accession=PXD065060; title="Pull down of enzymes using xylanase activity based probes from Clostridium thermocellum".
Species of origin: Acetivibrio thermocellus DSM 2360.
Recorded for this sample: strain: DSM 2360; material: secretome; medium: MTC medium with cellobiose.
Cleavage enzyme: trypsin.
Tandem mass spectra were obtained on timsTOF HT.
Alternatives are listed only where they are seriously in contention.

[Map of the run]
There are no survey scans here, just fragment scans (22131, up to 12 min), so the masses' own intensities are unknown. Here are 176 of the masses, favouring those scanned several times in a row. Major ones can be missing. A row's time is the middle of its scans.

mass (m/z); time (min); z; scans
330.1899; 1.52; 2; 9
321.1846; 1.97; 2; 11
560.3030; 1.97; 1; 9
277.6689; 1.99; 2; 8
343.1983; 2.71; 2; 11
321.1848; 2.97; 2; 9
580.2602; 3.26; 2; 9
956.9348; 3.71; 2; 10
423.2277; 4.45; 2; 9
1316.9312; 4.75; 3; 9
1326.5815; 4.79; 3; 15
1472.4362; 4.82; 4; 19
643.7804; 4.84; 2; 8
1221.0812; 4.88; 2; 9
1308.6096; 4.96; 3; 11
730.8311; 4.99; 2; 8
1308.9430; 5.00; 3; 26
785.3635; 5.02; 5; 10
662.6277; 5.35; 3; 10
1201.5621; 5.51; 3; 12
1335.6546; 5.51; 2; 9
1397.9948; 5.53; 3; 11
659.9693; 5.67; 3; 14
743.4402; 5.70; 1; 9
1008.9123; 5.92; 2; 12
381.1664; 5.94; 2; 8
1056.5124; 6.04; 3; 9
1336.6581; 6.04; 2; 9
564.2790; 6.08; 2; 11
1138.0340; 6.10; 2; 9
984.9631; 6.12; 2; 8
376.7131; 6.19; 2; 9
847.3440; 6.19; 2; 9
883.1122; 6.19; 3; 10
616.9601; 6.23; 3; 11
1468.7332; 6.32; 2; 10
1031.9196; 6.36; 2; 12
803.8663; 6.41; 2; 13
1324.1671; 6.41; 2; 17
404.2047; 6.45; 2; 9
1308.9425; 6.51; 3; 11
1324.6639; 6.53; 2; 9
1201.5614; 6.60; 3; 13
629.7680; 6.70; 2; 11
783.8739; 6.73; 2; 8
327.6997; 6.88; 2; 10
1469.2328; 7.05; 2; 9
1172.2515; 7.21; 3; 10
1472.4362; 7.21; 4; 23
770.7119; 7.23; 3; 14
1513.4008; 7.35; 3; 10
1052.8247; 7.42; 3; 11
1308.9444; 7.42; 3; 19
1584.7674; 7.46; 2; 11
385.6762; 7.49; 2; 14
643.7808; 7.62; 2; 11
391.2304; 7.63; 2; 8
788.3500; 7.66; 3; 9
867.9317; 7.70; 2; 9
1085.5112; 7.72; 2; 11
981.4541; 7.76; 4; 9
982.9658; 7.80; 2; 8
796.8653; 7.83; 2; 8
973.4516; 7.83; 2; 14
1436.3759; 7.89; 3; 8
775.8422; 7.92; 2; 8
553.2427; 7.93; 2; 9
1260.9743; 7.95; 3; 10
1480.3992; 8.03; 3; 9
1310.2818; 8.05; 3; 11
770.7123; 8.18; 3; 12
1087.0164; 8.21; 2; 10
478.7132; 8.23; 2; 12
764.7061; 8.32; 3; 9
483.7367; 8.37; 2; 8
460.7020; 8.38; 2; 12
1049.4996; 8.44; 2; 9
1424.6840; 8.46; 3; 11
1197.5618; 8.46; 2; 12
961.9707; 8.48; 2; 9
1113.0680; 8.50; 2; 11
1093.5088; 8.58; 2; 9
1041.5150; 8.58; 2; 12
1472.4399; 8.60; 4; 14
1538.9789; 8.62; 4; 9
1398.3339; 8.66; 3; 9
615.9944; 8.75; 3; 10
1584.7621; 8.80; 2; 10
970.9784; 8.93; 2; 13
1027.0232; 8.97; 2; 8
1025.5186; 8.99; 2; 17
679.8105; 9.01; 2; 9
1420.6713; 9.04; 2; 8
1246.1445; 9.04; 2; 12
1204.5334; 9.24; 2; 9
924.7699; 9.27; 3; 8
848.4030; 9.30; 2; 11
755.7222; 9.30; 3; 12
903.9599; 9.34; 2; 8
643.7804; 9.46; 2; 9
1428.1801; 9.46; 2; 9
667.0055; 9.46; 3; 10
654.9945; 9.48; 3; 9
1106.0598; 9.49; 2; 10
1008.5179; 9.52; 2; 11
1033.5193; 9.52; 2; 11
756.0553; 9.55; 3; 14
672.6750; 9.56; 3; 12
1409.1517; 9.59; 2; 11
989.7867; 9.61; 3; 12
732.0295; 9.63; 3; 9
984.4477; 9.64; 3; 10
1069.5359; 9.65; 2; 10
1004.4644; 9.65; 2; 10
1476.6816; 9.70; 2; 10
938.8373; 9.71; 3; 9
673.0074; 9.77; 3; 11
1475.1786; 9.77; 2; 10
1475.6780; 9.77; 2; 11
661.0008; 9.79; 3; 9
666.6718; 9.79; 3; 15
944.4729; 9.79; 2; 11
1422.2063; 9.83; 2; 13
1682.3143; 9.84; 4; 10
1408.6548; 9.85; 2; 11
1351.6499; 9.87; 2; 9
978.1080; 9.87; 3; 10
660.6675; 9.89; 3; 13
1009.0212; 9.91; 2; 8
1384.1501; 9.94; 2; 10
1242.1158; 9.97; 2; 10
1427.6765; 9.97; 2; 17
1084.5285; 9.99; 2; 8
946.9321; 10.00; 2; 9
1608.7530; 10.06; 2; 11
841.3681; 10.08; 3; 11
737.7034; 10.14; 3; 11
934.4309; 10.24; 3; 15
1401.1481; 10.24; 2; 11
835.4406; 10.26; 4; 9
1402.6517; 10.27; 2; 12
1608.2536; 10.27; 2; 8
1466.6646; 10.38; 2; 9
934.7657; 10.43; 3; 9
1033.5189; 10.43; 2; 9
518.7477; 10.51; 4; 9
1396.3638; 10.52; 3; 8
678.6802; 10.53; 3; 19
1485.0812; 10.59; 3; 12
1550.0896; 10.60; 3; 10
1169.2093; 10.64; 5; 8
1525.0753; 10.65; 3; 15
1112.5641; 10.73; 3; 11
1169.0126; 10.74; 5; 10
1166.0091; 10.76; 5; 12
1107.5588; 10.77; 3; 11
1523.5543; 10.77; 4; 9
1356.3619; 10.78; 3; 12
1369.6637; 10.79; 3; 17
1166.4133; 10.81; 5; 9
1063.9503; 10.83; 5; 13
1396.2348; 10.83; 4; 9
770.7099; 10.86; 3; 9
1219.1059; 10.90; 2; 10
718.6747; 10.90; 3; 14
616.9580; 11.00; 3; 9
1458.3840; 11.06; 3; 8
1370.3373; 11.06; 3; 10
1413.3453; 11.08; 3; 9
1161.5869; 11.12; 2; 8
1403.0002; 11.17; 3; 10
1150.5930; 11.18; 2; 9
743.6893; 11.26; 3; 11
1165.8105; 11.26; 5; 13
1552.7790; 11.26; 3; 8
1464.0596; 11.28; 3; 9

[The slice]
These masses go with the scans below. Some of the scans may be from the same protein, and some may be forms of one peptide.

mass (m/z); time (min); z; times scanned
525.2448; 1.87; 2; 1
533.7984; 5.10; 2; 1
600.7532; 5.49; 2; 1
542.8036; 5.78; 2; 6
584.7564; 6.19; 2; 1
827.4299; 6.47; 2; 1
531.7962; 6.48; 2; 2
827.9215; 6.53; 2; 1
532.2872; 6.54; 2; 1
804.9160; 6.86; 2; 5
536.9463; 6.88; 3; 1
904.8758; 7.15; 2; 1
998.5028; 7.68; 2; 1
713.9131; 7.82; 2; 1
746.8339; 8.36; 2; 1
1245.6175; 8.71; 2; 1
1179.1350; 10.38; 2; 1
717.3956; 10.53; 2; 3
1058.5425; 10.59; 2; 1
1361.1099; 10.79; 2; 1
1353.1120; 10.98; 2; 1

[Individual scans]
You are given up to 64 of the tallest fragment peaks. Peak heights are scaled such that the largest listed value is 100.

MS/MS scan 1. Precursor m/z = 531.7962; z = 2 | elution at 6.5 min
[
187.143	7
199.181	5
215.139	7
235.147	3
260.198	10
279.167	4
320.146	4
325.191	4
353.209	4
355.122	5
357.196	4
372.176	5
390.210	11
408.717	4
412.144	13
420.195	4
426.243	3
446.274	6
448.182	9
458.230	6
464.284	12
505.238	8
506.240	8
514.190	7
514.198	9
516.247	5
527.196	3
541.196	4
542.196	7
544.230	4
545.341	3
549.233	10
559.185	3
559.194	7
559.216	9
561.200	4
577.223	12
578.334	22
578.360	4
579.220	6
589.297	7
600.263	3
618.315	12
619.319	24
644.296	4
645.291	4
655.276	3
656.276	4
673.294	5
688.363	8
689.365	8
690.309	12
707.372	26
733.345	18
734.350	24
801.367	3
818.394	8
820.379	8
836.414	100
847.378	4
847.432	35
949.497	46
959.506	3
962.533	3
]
Candidates, best first:
* ILEENGFIK [near certain, 99%]
From: Lipoprotein (Cthe_1555, A3DFQ2)
Assignments: 199.181 a(2), 260.198 y(2), 372.176 int(LEE), 446.274 y(4)-H2O, 448.182 int(ENGF), 464.284 y(4), 578.334 y(5), 689.365 y(6)-H2O, 707.372 y(6), 818.394 y(7)-H2O, 836.414 y(7), 949.497 y(8)

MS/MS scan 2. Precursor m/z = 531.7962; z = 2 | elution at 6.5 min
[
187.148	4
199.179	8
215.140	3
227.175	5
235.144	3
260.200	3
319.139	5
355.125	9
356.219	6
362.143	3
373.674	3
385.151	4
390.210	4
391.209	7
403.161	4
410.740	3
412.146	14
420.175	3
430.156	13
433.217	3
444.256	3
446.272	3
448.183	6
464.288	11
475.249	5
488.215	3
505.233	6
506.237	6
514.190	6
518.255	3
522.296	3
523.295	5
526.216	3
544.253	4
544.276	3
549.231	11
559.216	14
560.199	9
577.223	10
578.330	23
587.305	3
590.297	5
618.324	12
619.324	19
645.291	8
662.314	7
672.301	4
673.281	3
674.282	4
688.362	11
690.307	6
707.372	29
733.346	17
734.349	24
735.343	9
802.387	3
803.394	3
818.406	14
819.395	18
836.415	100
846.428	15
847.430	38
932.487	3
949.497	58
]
Same precursor as scan 1 and at about the same time. The peaks in common include scan 1's y(2), y(4), y(5), y(6), y(7) and y(8).
Candidates, best first:
* ILEENGFIK [near certain, 99%]
From: Lipoprotein (Cthe_1555, A3DFQ2)
Assignments: 199.179 a(2), 227.175 b(2), 260.200 y(2), 319.139 int(NGF), 356.219 b(3), 430.156 int(EENG), 448.183 int(ENGF), 464.288 y(4), 475.249 y(8) 2+, 578.330 y(5), 707.372 y(6), 803.394 b(7), 818.406 y(7)-H2O, 819.395 y(7)-NH3, 836.415 y(7), 949.497 y(8)

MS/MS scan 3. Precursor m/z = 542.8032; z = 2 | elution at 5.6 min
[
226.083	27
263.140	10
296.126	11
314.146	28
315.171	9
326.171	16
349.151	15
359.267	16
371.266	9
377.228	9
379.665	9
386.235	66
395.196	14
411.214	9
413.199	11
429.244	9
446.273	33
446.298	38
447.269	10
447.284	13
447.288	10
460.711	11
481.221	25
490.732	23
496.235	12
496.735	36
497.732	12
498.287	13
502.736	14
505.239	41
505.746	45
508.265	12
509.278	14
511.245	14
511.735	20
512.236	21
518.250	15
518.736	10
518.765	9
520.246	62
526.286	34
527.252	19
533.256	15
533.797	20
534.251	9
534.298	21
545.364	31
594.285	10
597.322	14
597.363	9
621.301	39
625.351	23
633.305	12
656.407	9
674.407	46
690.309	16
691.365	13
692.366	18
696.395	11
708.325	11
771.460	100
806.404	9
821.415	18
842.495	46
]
Candidates, best first:
* QNAPEVSLVK [near certain, 99%]
From: Periplasmic binding protein/LacI transcriptional regulator (Cthe_0393, A3DCF2)
Assignments: 226.083 b(2)-NH3, 314.146 b(3), 326.171 int(PEV), 359.267 y(3), 377.228 y(7)-H2O 2+, 386.235 y(7) 2+, 446.298 y(4), 526.286 int(PEVSL), 533.797 precursor-H2O 2+, 534.298 precursor-NH3 2+, 545.364 y(5), 621.301 b(6)-H2O, 625.351 int(PEVSLV), 674.407 y(6), 708.325 b(7)-H2O, 771.460 y(7), 821.415 b(8)-H2O, 842.495 y(8)

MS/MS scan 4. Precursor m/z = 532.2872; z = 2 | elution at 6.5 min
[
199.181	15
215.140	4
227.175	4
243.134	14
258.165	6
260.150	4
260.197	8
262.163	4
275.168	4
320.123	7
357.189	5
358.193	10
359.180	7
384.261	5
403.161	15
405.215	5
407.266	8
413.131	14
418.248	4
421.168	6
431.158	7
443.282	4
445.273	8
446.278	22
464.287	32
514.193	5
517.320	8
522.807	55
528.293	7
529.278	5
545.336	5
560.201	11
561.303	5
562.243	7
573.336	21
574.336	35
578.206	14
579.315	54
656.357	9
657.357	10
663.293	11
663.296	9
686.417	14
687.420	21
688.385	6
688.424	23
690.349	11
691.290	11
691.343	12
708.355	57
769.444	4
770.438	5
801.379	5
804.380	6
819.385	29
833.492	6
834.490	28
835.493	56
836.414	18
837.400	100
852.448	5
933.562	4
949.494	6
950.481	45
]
Compared with scan 1, this peptide measures about 0.98 Da heavier. The peaks in common include scan 1's y(2) and y(4). Shifted by that mass: scan 1's y(5) to 579.315, y(6) to 708.355, y(7) to 837.400, y(8) to 950.481.
Candidates, best first:
* ILEEN[Deamidated]GFIK [near certain, 99%]
From: Lipoprotein (Cthe_1555, A3DFQ2)
Assignments: 199.181 a(2), 227.175 b(2), 260.197 y(2), 320.123 int(N[Deamidated]GF), 407.266 y(3), 446.278 y(4)-H2O, 464.287 y(4), 579.315 y(5), 690.349 y(6)-H2O, 708.355 y(6), 804.380 b(7), 819.385 y(7)-H2O, 837.400 y(7), 950.481 y(8)

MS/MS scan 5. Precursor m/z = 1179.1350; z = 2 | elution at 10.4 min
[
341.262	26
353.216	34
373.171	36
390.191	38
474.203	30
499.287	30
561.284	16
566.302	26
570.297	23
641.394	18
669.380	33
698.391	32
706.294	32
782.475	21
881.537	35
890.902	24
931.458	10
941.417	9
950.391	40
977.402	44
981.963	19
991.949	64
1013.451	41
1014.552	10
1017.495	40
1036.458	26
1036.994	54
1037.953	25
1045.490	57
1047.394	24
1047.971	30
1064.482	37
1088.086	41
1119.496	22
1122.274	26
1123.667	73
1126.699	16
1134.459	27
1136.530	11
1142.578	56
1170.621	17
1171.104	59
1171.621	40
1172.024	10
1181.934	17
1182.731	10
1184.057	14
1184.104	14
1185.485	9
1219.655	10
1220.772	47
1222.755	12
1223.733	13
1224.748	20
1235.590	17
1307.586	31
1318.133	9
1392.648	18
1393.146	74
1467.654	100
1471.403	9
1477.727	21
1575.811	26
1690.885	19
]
Candidates, best first:
* LKEQGIIVELVATAADNTTNEK [very likely, 90%]
From: Lipoprotein (Cthe_1555, A3DFQ2)
Assignments: 353.216 b(3)-H2O, 373.171 y(3)-NH3, 390.191 y(3), 499.287 b(4), 641.394 a(6), 669.380 b(6), 782.475 b(7), 881.537 b(8), 1064.482 y(10), 1123.667 b(10), 1170.621 precursor-NH3 2+, 1222.755 b(11), 1575.811 y(15)

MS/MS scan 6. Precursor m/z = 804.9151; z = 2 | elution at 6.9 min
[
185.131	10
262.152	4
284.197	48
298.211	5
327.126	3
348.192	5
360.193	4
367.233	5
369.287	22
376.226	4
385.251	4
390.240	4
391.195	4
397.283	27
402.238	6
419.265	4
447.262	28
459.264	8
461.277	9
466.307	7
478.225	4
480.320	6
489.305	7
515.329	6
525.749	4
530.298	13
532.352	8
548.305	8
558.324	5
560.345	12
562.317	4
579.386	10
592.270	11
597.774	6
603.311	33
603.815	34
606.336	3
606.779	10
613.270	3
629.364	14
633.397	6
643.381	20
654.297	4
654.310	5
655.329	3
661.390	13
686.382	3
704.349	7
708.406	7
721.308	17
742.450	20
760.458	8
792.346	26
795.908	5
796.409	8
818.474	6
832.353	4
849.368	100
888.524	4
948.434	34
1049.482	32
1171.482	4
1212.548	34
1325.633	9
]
Candidates, best first:
* IAVLYTVGAENSESR [near certain, 99%]
From: Periplasmic binding protein/LacI transcriptional regulator (Cthe_0393, A3DCF2)
Assignments: 185.131 b(2), 262.152 y(2), 284.197 b(3), 369.287 a(4), 376.226 int(VLY), 391.195 y(3), 397.283 b(4), 447.262 int(AVLY), 478.225 y(4), 532.352 a(5), 560.345 b(5), 592.270 y(5), 597.774 y(11)-H2O 2+, 606.779 y(11) 2+, 633.397 a(6), 643.381 b(6)-H2O, 654.310 y(12)-H2O 2+, 661.390 b(6), 704.349 y(13)-NH3 2+, 721.308 y(6), 742.450 b(7)-H2O, 760.458 b(7), 792.346 y(7), 795.908 precursor-H2O 2+, 796.409 precursor-NH3 2+, 832.353 y(8)-NH3, 849.368 y(8), 888.524 b(9), 948.434 y(9), 1049.482 y(10), 1212.548 y(11), 1325.633 y(12)

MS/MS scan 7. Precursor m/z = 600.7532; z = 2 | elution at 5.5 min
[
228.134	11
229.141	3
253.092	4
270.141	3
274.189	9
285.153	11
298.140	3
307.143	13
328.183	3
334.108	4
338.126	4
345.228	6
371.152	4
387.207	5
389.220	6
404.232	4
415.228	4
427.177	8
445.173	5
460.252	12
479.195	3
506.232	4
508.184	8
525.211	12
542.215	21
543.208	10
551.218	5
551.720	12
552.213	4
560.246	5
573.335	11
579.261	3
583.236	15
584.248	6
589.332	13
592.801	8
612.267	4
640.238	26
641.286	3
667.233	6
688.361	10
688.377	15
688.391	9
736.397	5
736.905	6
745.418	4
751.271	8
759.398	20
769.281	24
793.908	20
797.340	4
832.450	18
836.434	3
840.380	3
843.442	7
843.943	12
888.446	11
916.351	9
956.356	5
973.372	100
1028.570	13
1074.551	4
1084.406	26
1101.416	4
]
Candidates, best first:
* VQGFEDW[Dioxidation]C[Carbamidomethyl]K [very likely, 90%]
From: Periplasmic binding protein/LacI transcriptional regulator (Cthe_0393, A3DCF2)
Assignments: 228.134 b(2), 285.153 b(3), 307.143 y(2), 508.184 y(3)-NH3, 525.211 y(3), 542.215 y(8)-H2O 2+, 551.218 y(8) 2+, 640.238 y(4), 751.271 y(5)-H2O, 769.281 y(5), 916.351 y(6), 973.372 y(7), 1084.406 y(8)-NH3

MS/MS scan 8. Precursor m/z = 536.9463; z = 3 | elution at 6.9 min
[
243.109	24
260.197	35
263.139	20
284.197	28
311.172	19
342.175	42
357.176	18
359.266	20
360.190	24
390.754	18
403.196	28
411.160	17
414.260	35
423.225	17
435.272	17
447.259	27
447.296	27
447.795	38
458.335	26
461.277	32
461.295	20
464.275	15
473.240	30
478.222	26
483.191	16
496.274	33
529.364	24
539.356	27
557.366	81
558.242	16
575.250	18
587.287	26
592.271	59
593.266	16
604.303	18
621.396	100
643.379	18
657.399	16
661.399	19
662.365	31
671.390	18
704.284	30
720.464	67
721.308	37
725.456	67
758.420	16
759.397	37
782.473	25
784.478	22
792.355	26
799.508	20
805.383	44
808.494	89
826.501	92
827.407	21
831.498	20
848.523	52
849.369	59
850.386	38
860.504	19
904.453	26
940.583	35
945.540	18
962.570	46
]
The same neutral mass as scan 6, at another charge and at about the same time. Recurring here: scan 6's b(3), b(6), y(4), y(5), y(6), y(7) and y(8).
Candidates, best first:
* IAVLYTVGAENSESR [near certain, 99%]
From: Periplasmic binding protein/LacI transcriptional regulator (Cthe_0393, A3DCF2)
Assignments: 284.197 b(3), 478.222 y(4), 575.250 y(5)-NH3, 592.271 y(5), 643.379 b(6)-H2O, 661.399 b(6), 704.284 y(6)-NH3, 721.308 y(6), 792.355 y(7), 849.369 y(8)

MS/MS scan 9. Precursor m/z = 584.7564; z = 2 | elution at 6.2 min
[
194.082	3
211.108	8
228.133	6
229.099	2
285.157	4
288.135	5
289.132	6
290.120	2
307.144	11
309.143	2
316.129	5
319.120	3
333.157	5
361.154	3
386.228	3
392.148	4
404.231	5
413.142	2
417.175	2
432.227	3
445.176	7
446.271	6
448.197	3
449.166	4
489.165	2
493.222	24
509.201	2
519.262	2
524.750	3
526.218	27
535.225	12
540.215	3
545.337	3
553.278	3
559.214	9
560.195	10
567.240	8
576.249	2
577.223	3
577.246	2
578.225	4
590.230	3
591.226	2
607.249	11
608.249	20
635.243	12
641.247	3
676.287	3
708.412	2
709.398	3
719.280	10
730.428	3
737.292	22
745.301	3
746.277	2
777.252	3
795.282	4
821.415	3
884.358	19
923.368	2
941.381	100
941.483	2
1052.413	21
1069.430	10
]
Against scan 7, the neutral mass is about 31.99 Da lighter. Shared peaks include that scan's b(2), b(3) and y(2). Moved by the same mass: that scan's y(3) to 493.222, y(4) to 608.249, y(5) to 737.292, y(6) to 884.358, y(7) to 941.381.
Candidates, best first:
* VQGFEDWC[Carbamidomethyl]K [near certain, 99%]
From: Periplasmic binding protein/LacI transcriptional regulator (Cthe_0393, A3DCF2)
Assignments: 211.108 b(2)-NH3, 228.133 b(2), 285.157 b(3), 289.132 y(2)-H2O, 290.120 y(2)-NH3, 307.144 y(2), 333.157 int(QGF), 392.148 int(FED), 404.231 a(4), 432.227 b(4), 449.166 int(GFED), 493.222 y(3), 526.218 y(8)-H2O 2+, 535.225 y(8) 2+, 576.249 precursor-NH3 2+, 578.225 int(FEDW), 590.230 y(4)-H2O, 591.226 y(4)-NH3, 608.249 y(4), 676.287 b(6), 719.280 y(5)-H2O, 737.292 y(5), 884.358 y(6), 923.368 y(7)-H2O, 941.381 y(7), 1052.413 y(8)-NH3, 1069.430 y(8)

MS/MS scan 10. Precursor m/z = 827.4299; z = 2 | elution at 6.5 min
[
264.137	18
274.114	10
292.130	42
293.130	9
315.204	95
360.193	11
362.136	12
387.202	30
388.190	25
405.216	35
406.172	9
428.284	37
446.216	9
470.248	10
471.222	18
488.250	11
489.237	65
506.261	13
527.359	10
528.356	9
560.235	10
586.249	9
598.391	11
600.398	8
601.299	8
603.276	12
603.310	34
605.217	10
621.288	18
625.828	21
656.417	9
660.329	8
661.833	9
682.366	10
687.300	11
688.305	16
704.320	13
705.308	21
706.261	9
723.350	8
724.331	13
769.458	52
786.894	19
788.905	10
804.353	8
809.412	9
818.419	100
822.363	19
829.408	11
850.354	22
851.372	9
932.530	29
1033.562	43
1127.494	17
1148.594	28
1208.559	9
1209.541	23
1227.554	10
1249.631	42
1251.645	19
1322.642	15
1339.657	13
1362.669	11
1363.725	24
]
Candidates, best first:
* QYITDTYNGAVIPAK [near certain, 99%]
From: Lipoprotein (Cthe_1555, A3DFQ2)
Assignments: 264.137 a(2), 274.114 b(2)-H2O, 292.130 b(2), 315.204 y(3), 387.202 b(3)-H2O, 388.190 b(3)-NH3, 405.216 b(3), 406.172 int(YNGA), 428.284 y(4), 488.250 b(4)-H2O, 489.237 b(4)-NH3, 506.261 b(4), 527.359 y(5), 598.391 y(6), 603.276 b(5)-H2O, 621.288 b(5), 704.320 b(6)-H2O, 705.308 b(6)-NH3, 769.458 y(8), 818.419 precursor-H2O 2+, 932.530 y(9), 1033.562 y(10), 1127.494 b(10), 1148.594 y(11), 1208.559 b(11)-H2O, 1209.541 b(11)-NH3, 1249.631 y(12), 1322.642 b(12)-NH3, 1339.657 b(12)

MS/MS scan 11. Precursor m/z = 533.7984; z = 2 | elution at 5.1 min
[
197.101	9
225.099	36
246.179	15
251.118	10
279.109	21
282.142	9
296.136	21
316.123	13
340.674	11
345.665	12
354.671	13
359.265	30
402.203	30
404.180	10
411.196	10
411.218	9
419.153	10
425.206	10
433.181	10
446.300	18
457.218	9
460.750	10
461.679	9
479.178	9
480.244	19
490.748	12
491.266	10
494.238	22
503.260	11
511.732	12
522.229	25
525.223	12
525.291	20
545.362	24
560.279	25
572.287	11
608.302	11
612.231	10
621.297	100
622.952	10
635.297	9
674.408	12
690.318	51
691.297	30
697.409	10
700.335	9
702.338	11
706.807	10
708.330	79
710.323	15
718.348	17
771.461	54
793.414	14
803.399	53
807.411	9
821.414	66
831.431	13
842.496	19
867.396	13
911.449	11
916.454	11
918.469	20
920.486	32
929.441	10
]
Candidates, best first: unassigned

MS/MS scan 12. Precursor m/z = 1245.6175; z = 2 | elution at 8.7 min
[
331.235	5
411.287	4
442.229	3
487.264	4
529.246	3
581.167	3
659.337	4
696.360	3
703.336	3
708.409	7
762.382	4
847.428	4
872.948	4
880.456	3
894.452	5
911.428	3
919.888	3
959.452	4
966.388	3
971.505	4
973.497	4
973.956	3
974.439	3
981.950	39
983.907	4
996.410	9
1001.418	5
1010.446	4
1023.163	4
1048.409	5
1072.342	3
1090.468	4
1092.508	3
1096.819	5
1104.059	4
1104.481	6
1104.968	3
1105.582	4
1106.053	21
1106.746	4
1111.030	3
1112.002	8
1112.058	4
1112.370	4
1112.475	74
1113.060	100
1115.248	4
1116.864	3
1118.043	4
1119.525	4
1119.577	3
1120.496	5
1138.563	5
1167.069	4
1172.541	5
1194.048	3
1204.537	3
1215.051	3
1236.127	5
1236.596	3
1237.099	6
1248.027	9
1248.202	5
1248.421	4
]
Candidates, best first: no reliable match

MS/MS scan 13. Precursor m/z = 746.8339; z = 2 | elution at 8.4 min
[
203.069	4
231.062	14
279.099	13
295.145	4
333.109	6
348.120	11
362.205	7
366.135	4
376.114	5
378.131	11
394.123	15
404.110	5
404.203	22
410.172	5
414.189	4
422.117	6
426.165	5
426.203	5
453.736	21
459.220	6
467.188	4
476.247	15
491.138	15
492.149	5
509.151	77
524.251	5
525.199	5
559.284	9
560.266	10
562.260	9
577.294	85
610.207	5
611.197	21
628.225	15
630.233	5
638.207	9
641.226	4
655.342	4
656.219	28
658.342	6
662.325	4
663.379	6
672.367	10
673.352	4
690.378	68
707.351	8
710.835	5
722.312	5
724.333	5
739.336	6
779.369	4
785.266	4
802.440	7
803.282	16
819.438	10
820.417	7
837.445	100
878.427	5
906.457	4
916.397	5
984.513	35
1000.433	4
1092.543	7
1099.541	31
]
Candidates, best first:
* DDYDFFITNTNK [near certain, 99%]
From: Lipoprotein (Cthe_1555, A3DFQ2)
Assignments: 203.069 a(2), 231.062 b(2), 279.099 int(DY), 295.145 int(FF), 362.205 y(3), 376.114 b(3)-H2O, 394.123 b(3), 410.172 int(DFF), 426.165 int(YDF), 459.220 y(4)-NH3, 476.247 y(4), 491.138 b(4)-H2O, 509.151 b(4), 559.284 y(5)-H2O, 560.266 y(5)-NH3, 577.294 y(5), 628.225 a(5), 638.207 b(5)-H2O, 656.219 b(5), 672.367 y(6)-H2O, 673.352 y(6)-NH3, 690.378 y(6), 803.282 b(6), 819.438 y(7)-H2O, 820.417 y(7)-NH3, 837.445 y(7), 984.513 y(8), 1099.541 y(9)

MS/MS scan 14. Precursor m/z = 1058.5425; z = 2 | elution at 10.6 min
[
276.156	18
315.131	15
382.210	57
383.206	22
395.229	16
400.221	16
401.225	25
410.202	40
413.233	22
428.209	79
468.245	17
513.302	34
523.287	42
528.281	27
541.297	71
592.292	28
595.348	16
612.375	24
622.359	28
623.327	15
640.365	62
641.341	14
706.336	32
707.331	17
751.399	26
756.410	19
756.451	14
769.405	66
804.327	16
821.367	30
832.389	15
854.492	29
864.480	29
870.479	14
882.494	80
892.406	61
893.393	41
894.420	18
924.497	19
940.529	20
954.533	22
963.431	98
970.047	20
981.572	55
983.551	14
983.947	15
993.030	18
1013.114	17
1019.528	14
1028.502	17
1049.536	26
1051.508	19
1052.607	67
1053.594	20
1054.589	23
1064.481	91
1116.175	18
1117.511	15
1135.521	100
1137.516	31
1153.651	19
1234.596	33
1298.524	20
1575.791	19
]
Against scan 5, the neutral mass is about 241.18 Da lighter. Recurring here: scan 5's y(10) and y(15). Shifted by that mass: scan 5's b(7) to 541.297 (b(5) here), b(8) to 640.365 (b(6) here), b(10) to 882.494 (b(8) here), b(11) to 981.572 (b(9) here).
Candidates, best first:
* EQGIIVELVATAADNTTNEK [near certain, 99%]
From: Lipoprotein (Cthe_1555, A3DFQ2)
Assignments: 276.156 y(2), 315.131 b(3), 400.221 a(4), 410.202 b(4)-H2O, 428.209 b(4), 513.302 a(5), 523.287 b(5)-H2O, 541.297 b(5), 592.292 y(5), 612.375 a(6), 622.359 b(6)-H2O, 640.365 b(6), 706.336 y(6), 751.399 b(7)-H2O, 769.405 b(7), 804.327 y(7)-NH3, 821.367 y(7), 864.480 b(8)-H2O, 882.494 b(8), 892.406 y(8), 963.431 y(9), 981.572 b(9), 1049.536 precursor-H2O 2+, 1052.607 b(10), 1064.481 y(10), 1117.511 y(11)-H2O, 1135.521 y(11), 1153.651 b(11), 1234.596 y(12), 1575.791 y(15)

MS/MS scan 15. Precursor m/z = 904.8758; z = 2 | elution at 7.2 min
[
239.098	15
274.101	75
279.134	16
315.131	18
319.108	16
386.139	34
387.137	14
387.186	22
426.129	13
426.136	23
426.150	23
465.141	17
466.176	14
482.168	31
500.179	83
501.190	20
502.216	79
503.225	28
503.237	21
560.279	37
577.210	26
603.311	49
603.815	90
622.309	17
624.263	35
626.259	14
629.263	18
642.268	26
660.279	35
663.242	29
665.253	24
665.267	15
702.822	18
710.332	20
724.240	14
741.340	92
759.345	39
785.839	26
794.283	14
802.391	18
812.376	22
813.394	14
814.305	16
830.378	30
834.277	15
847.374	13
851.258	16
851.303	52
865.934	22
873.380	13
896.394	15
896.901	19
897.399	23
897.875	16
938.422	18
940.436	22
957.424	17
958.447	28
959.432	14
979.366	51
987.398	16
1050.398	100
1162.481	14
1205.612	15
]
Candidates, best first:
* SGEIDGTVAQGMYNM[Oxidation]GY [near certain, 99%]
From: Periplasmic binding protein/LacI transcriptional regulator (Cthe_0393, A3DCF2)
Assignments: 239.098 y(2), 274.101 b(3), 319.108 int(NM[Oxidation]G), 386.139 y(3), 387.186 b(4), 466.176 int(GMYN), 482.168 y(4)-H2O, 500.179 y(4), 502.216 b(5), 642.268 b(7)-H2O, 660.279 b(7), 663.242 y(5), 741.340 b(8)-H2O, 759.345 b(8), 794.283 y(6), 802.391 a(9), 812.376 b(9)-H2O, 830.378 b(9), 834.277 y(7)-NH3, 851.303 y(7), 940.436 b(10)-H2O, 958.447 b(10), 979.366 y(8), 1050.398 y(9)

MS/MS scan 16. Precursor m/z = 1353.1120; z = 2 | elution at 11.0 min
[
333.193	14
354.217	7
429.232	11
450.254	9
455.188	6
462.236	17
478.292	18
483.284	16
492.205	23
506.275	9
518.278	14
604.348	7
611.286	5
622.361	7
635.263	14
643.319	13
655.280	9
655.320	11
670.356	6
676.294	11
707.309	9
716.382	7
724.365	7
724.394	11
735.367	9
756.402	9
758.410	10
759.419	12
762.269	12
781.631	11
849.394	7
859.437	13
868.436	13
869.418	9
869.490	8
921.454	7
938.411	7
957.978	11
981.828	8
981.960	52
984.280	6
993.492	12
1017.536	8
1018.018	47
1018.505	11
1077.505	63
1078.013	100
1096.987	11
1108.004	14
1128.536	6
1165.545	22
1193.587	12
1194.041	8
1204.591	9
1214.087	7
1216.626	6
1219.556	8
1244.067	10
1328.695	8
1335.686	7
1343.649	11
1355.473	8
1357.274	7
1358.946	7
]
Candidates, best first:
* GYVGDPSDEYYMVTFLSGIDYWK [very likely, 90%]
From: Periplasmic binding protein/LacI transcriptional regulator (Cthe_0393, A3DCF2)
Assignments: 333.193 y(2), 492.205 b(5), 611.286 y(4), 676.294 b(7), 724.365 y(5), 868.436 y(7), 1328.695 y(11)

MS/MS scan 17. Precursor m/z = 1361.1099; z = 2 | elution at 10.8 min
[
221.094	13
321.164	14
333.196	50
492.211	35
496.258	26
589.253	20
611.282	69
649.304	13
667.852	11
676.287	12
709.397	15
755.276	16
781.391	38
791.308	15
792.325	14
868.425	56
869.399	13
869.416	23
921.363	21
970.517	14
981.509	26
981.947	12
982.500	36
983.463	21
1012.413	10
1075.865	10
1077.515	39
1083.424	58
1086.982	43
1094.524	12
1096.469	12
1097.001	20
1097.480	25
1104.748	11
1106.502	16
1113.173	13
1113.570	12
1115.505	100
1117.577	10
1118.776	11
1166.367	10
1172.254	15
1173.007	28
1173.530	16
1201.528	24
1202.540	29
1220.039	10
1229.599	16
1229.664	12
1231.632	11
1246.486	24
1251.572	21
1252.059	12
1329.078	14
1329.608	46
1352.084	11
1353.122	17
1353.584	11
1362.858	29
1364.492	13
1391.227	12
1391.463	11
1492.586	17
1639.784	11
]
Relative to scan 16, the neutral mass is about 16.00 Da heavier. Shared peaks include that scan's b(5), b(7), y(2), y(4) and y(7).
Candidates, best first:
* GYVGDPSDEYYM[Oxidation]VTFLSGIDYWK [near certain, 99%]
From: Periplasmic binding protein/LacI transcriptional regulator (Cthe_0393, A3DCF2)
Assignments: 221.094 b(2), 333.196 y(2), 492.211 b(5), 496.258 y(3), 589.253 b(6), 611.282 y(4), 676.287 b(7), 781.391 y(6), 791.308 b(8), 868.425 y(7), 981.509 y(8), 1083.424 b(10), 1106.502 y(18)-H2O 2+, 1115.505 y(18) 2+, 1173.007 y(19) 2+, 1201.528 y(20) 2+, 1229.599 y(10), 1246.486 b(11), 1352.084 precursor-H2O 2+, 1492.586 b(13)

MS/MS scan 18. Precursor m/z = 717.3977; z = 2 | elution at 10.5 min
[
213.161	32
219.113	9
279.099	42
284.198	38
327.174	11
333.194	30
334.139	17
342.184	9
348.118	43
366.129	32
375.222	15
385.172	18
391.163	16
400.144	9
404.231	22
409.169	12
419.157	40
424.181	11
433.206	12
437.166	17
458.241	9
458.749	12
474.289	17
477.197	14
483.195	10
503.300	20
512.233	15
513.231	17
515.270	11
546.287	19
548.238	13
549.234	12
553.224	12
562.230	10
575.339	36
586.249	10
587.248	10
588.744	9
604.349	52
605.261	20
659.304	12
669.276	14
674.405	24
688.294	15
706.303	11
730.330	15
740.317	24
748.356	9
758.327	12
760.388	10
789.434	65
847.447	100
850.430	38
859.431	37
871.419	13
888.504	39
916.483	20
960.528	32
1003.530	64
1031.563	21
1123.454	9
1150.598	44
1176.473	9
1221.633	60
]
Candidates, best first:
* VLAFDVDVTVLDK [near certain, 99%]
From: Periplasmic binding protein/LacI transcriptional regulator (Cthe_0393, A3DCF2)
Assignments: 213.161 b(2), 284.198 b(3), 334.139 int(AFD), 375.222 y(3), 433.206 int(AFDV), 474.289 y(4), 477.197 int(FDVD), 546.287 b(5), 575.339 y(5), 674.405 y(6), 760.388 b(7), 789.434 y(7), 888.504 y(8), 1003.530 y(9), 1150.598 y(10), 1221.633 y(11)

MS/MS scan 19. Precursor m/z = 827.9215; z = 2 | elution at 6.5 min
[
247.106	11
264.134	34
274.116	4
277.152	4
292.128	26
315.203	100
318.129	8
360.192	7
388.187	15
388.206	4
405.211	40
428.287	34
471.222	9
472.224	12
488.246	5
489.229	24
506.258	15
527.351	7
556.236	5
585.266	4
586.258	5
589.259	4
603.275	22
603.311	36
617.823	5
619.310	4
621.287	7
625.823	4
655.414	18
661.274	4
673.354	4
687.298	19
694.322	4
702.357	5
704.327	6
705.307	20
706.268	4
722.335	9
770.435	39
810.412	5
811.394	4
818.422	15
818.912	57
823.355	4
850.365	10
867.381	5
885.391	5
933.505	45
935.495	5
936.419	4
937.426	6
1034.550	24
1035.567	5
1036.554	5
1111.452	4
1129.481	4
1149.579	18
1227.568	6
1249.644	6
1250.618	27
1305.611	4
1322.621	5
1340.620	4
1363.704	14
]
Against scan 10, this peptide measures about 0.98 Da heavier. The peaks in common include that scan's b(2), b(3), b(4), b(5), y(3), y(4) and y(5). Moved by the same mass: scan 10's b(12) to 1340.620, y(8) to 770.435, y(9) to 933.505, y(10) to 1034.550, y(11) to 1149.579.
Candidates, best first:
* QYITDTYN[Deamidated]GAVIPAK [near certain, 99%]
From: Lipoprotein (Cthe_1555, A3DFQ2)
Assignments: 264.134 a(2), 274.116 b(2)-H2O, 277.152 int(YI), 292.128 b(2), 315.203 y(3), 318.129 int(TDT), 388.187 b(3)-NH3, 405.211 b(3), 428.287 y(4), 488.246 b(4)-H2O, 489.229 b(4)-NH3, 506.258 b(4), 527.351 y(5), 603.275 b(5)-H2O, 621.287 b(5), 625.823 y(12) 2+, 655.414 y(7), 673.354 y(13)-H2O 2+, 704.327 b(6)-H2O, 705.307 b(6)-NH3, 722.335 b(6), 770.435 y(8), 818.912 precursor-H2O 2+, 867.381 b(7)-H2O, 885.391 b(7), 933.505 y(9), 1034.550 y(10), 1111.452 b(10)-NH3, 1149.579 y(11), 1227.568 b(11), 1250.618 y(12), 1322.621 b(12)-H2O, 1340.620 b(12), 1363.704 y(13)

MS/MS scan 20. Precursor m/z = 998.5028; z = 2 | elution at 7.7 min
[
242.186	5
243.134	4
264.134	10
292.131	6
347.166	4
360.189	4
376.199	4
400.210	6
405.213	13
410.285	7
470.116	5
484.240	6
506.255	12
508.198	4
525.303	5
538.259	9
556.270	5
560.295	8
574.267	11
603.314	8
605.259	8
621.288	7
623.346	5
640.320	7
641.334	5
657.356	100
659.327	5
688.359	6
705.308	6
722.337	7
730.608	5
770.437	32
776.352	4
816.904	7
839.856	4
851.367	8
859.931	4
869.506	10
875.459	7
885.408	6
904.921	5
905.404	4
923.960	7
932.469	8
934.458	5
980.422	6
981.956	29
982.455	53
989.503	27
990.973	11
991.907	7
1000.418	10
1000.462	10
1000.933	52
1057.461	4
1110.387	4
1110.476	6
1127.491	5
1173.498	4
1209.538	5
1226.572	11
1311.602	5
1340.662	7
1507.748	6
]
Compared with scan 10, this peptide measures about 342.15 Da heavier. Shared peaks include that scan's b(2), b(3), b(4), b(5) and b(10). Shifted by that mass: that scan's y(3) to 657.356 (y(6) here), y(4) to 770.437 (y(7) here), y(5) to 869.506 (y(8) here).
Candidates, best first:
* QYITDTYNGAVIPAKLDN [near certain, 99%]
From: Lipoprotein (Cthe_1555, A3DFQ2)
Assignments: 242.186 int(KL), 264.134 a(2), 292.131 b(2), 405.213 b(3), 506.255 b(4), 525.303 int(PAKLD), 560.295 y(5), 621.288 b(5), 640.320 y(6)-NH3, 657.356 y(6), 688.359 y(13) 2+, 705.308 b(6)-NH3, 722.337 b(6), 770.437 y(7), 869.506 y(8), 885.408 b(7), 923.960 b(17)-NH3 2+, 932.469 b(17) 2+, 934.458 y(17) 2+, 989.503 precursor-H2O 2+, 1110.476 b(10)-NH3, 1127.491 b(10), 1209.538 b(11)-NH3, 1226.572 b(11), 1507.748 b(14)

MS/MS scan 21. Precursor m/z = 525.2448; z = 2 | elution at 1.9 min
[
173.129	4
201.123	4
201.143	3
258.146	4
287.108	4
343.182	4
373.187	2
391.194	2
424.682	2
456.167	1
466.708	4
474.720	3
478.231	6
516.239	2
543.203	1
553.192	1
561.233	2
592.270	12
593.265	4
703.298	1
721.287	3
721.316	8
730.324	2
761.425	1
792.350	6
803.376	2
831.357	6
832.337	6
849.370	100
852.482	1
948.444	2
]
Relative to scan 6, the neutral mass is about 559.34 Da lighter. Recurring here: scan 6's y(3), y(4), y(5), y(6), y(7), y(8) and y(9). Shifted by that mass: that scan's b(7) to 201.123 (b(2) here).
Candidates, best first:
* TVGAENSESR [near certain, 99%]
From: Periplasmic binding protein/LacI transcriptional regulator (Cthe_0393, A3DCF2)
Assignments: 173.129 a(2), 201.123 b(2), 258.146 b(3), 373.187 y(3)-H2O, 391.194 y(3), 474.720 y(9) 2+, 478.231 y(4), 516.239 precursor-H2O 2+, 592.270 y(5), 703.298 y(6)-H2O, 721.316 y(6), 792.350 y(7), 831.357 y(8)-H2O, 832.337 y(8)-NH3, 849.370 y(8), 948.444 y(9)

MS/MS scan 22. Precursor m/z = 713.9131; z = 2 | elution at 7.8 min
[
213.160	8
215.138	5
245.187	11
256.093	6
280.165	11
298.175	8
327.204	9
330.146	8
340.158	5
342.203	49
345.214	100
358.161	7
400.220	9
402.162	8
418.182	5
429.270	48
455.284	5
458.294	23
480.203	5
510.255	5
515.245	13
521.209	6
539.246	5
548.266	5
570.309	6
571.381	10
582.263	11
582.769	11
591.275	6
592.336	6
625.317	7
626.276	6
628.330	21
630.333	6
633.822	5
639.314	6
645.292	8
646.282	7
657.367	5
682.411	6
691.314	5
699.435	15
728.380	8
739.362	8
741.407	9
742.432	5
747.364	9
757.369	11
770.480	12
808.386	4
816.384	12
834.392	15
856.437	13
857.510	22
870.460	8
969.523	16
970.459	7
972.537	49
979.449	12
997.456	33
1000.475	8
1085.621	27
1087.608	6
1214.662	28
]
Candidates, best first:
* IVELDSAQIIPTK [near certain, 99%]
From: Lipoprotein (Cthe_1555, A3DFQ2)
Assignments: 213.160 b(2), 327.204 y(3)-H2O, 342.203 b(3), 345.214 y(3), 358.161 int(ELD), 400.220 int(SAQI), 402.162 int(DSAQ), 455.284 b(4), 458.294 y(4), 570.309 b(5), 571.381 y(5), 657.367 y(12) 2+, 682.411 y(6)-NH3, 699.435 y(6), 728.380 b(7), 770.480 y(7), 856.437 b(8), 857.510 y(8), 969.523 b(9), 972.537 y(9), 1085.621 y(10), 1214.662 y(11)

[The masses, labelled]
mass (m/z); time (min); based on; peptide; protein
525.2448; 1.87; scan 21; TVGAENSESR; Periplasmic binding protein/LacI transcriptional regulator (A3DCF2)
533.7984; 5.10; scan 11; unassigned; -
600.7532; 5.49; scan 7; VQGFEDW[Dioxidation]C[Carbamidomethyl]K; Periplasmic binding protein/LacI transcriptional regulator (A3DCF2)
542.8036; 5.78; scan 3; QNAPEVSLVK; Periplasmic binding protein/LacI transcriptional regulator (A3DCF2)
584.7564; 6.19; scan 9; VQGFEDWC[Carbamidomethyl]K; Periplasmic binding protein/LacI transcriptional regulator (A3DCF2)
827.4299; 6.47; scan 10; QYITDTYNGAVIPAK; Lipoprotein (A3DFQ2)
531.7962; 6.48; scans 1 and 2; ILEENGFIK; Lipoprotein (A3DFQ2)
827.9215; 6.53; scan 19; QYITDTYN[Deamidated]GAVIPAK; Lipoprotein (A3DFQ2)
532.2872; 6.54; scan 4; ILEEN[Deamidated]GFIK; Lipoprotein (A3DFQ2)
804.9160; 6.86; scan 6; IAVLYTVGAENSESR; Periplasmic binding protein/LacI transcriptional regulator (A3DCF2)
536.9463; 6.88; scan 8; IAVLYTVGAENSESR; Periplasmic binding protein/LacI transcriptional regulator (A3DCF2)
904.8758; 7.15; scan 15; SGEIDGTVAQGMYNM[Oxidation]GY; Periplasmic binding protein/LacI transcriptional regulator (A3DCF2)
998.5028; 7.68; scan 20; QYITDTYNGAVIPAKLDN; Lipoprotein (A3DFQ2)
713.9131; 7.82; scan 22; IVELDSAQIIPTK; Lipoprotein (A3DFQ2)
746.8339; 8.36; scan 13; DDYDFFITNTNK; Lipoprotein (A3DFQ2)
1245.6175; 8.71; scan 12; unassigned; -
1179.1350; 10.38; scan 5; LKEQGIIVELVATAADNTTNEK; Lipoprotein (A3DFQ2)
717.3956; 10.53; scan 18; VLAFDVDVTVLDK; Periplasmic binding protein/LacI transcriptional regulator (A3DCF2)
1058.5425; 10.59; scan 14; EQGIIVELVATAADNTTNEK; Lipoprotein (A3DFQ2)
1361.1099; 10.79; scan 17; GYVGDPSDEYYM[Oxidation]VTFLSGIDYWK; Periplasmic binding protein/LacI transcriptional regulator (A3DCF2)
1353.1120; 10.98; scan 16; GYVGDPSDEYYMVTFLSGIDYWK; Periplasmic binding protein/LacI transcriptional regulator (A3DCF2)

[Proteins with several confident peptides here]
- Scans 1, 2, 4, 5, 10, 13, 14, 19, 20 and 22: 7 peptides of Lipoprotein (Cthe_1555, A3DFQ2). These scans cover residues 76-97, 170-178, 203-227 and 277-294 of its 294 residues.
- Scans 3, 6, 7, 8, 9, 15, 16, 17, 18 and 21: 7 peptides of Periplasmic binding protein/LacI transcriptional regulator (Cthe_0393, A3DCF2). These scans cover residues 33-55, 165-198, 249-261 and 264-280 of its 321 residues.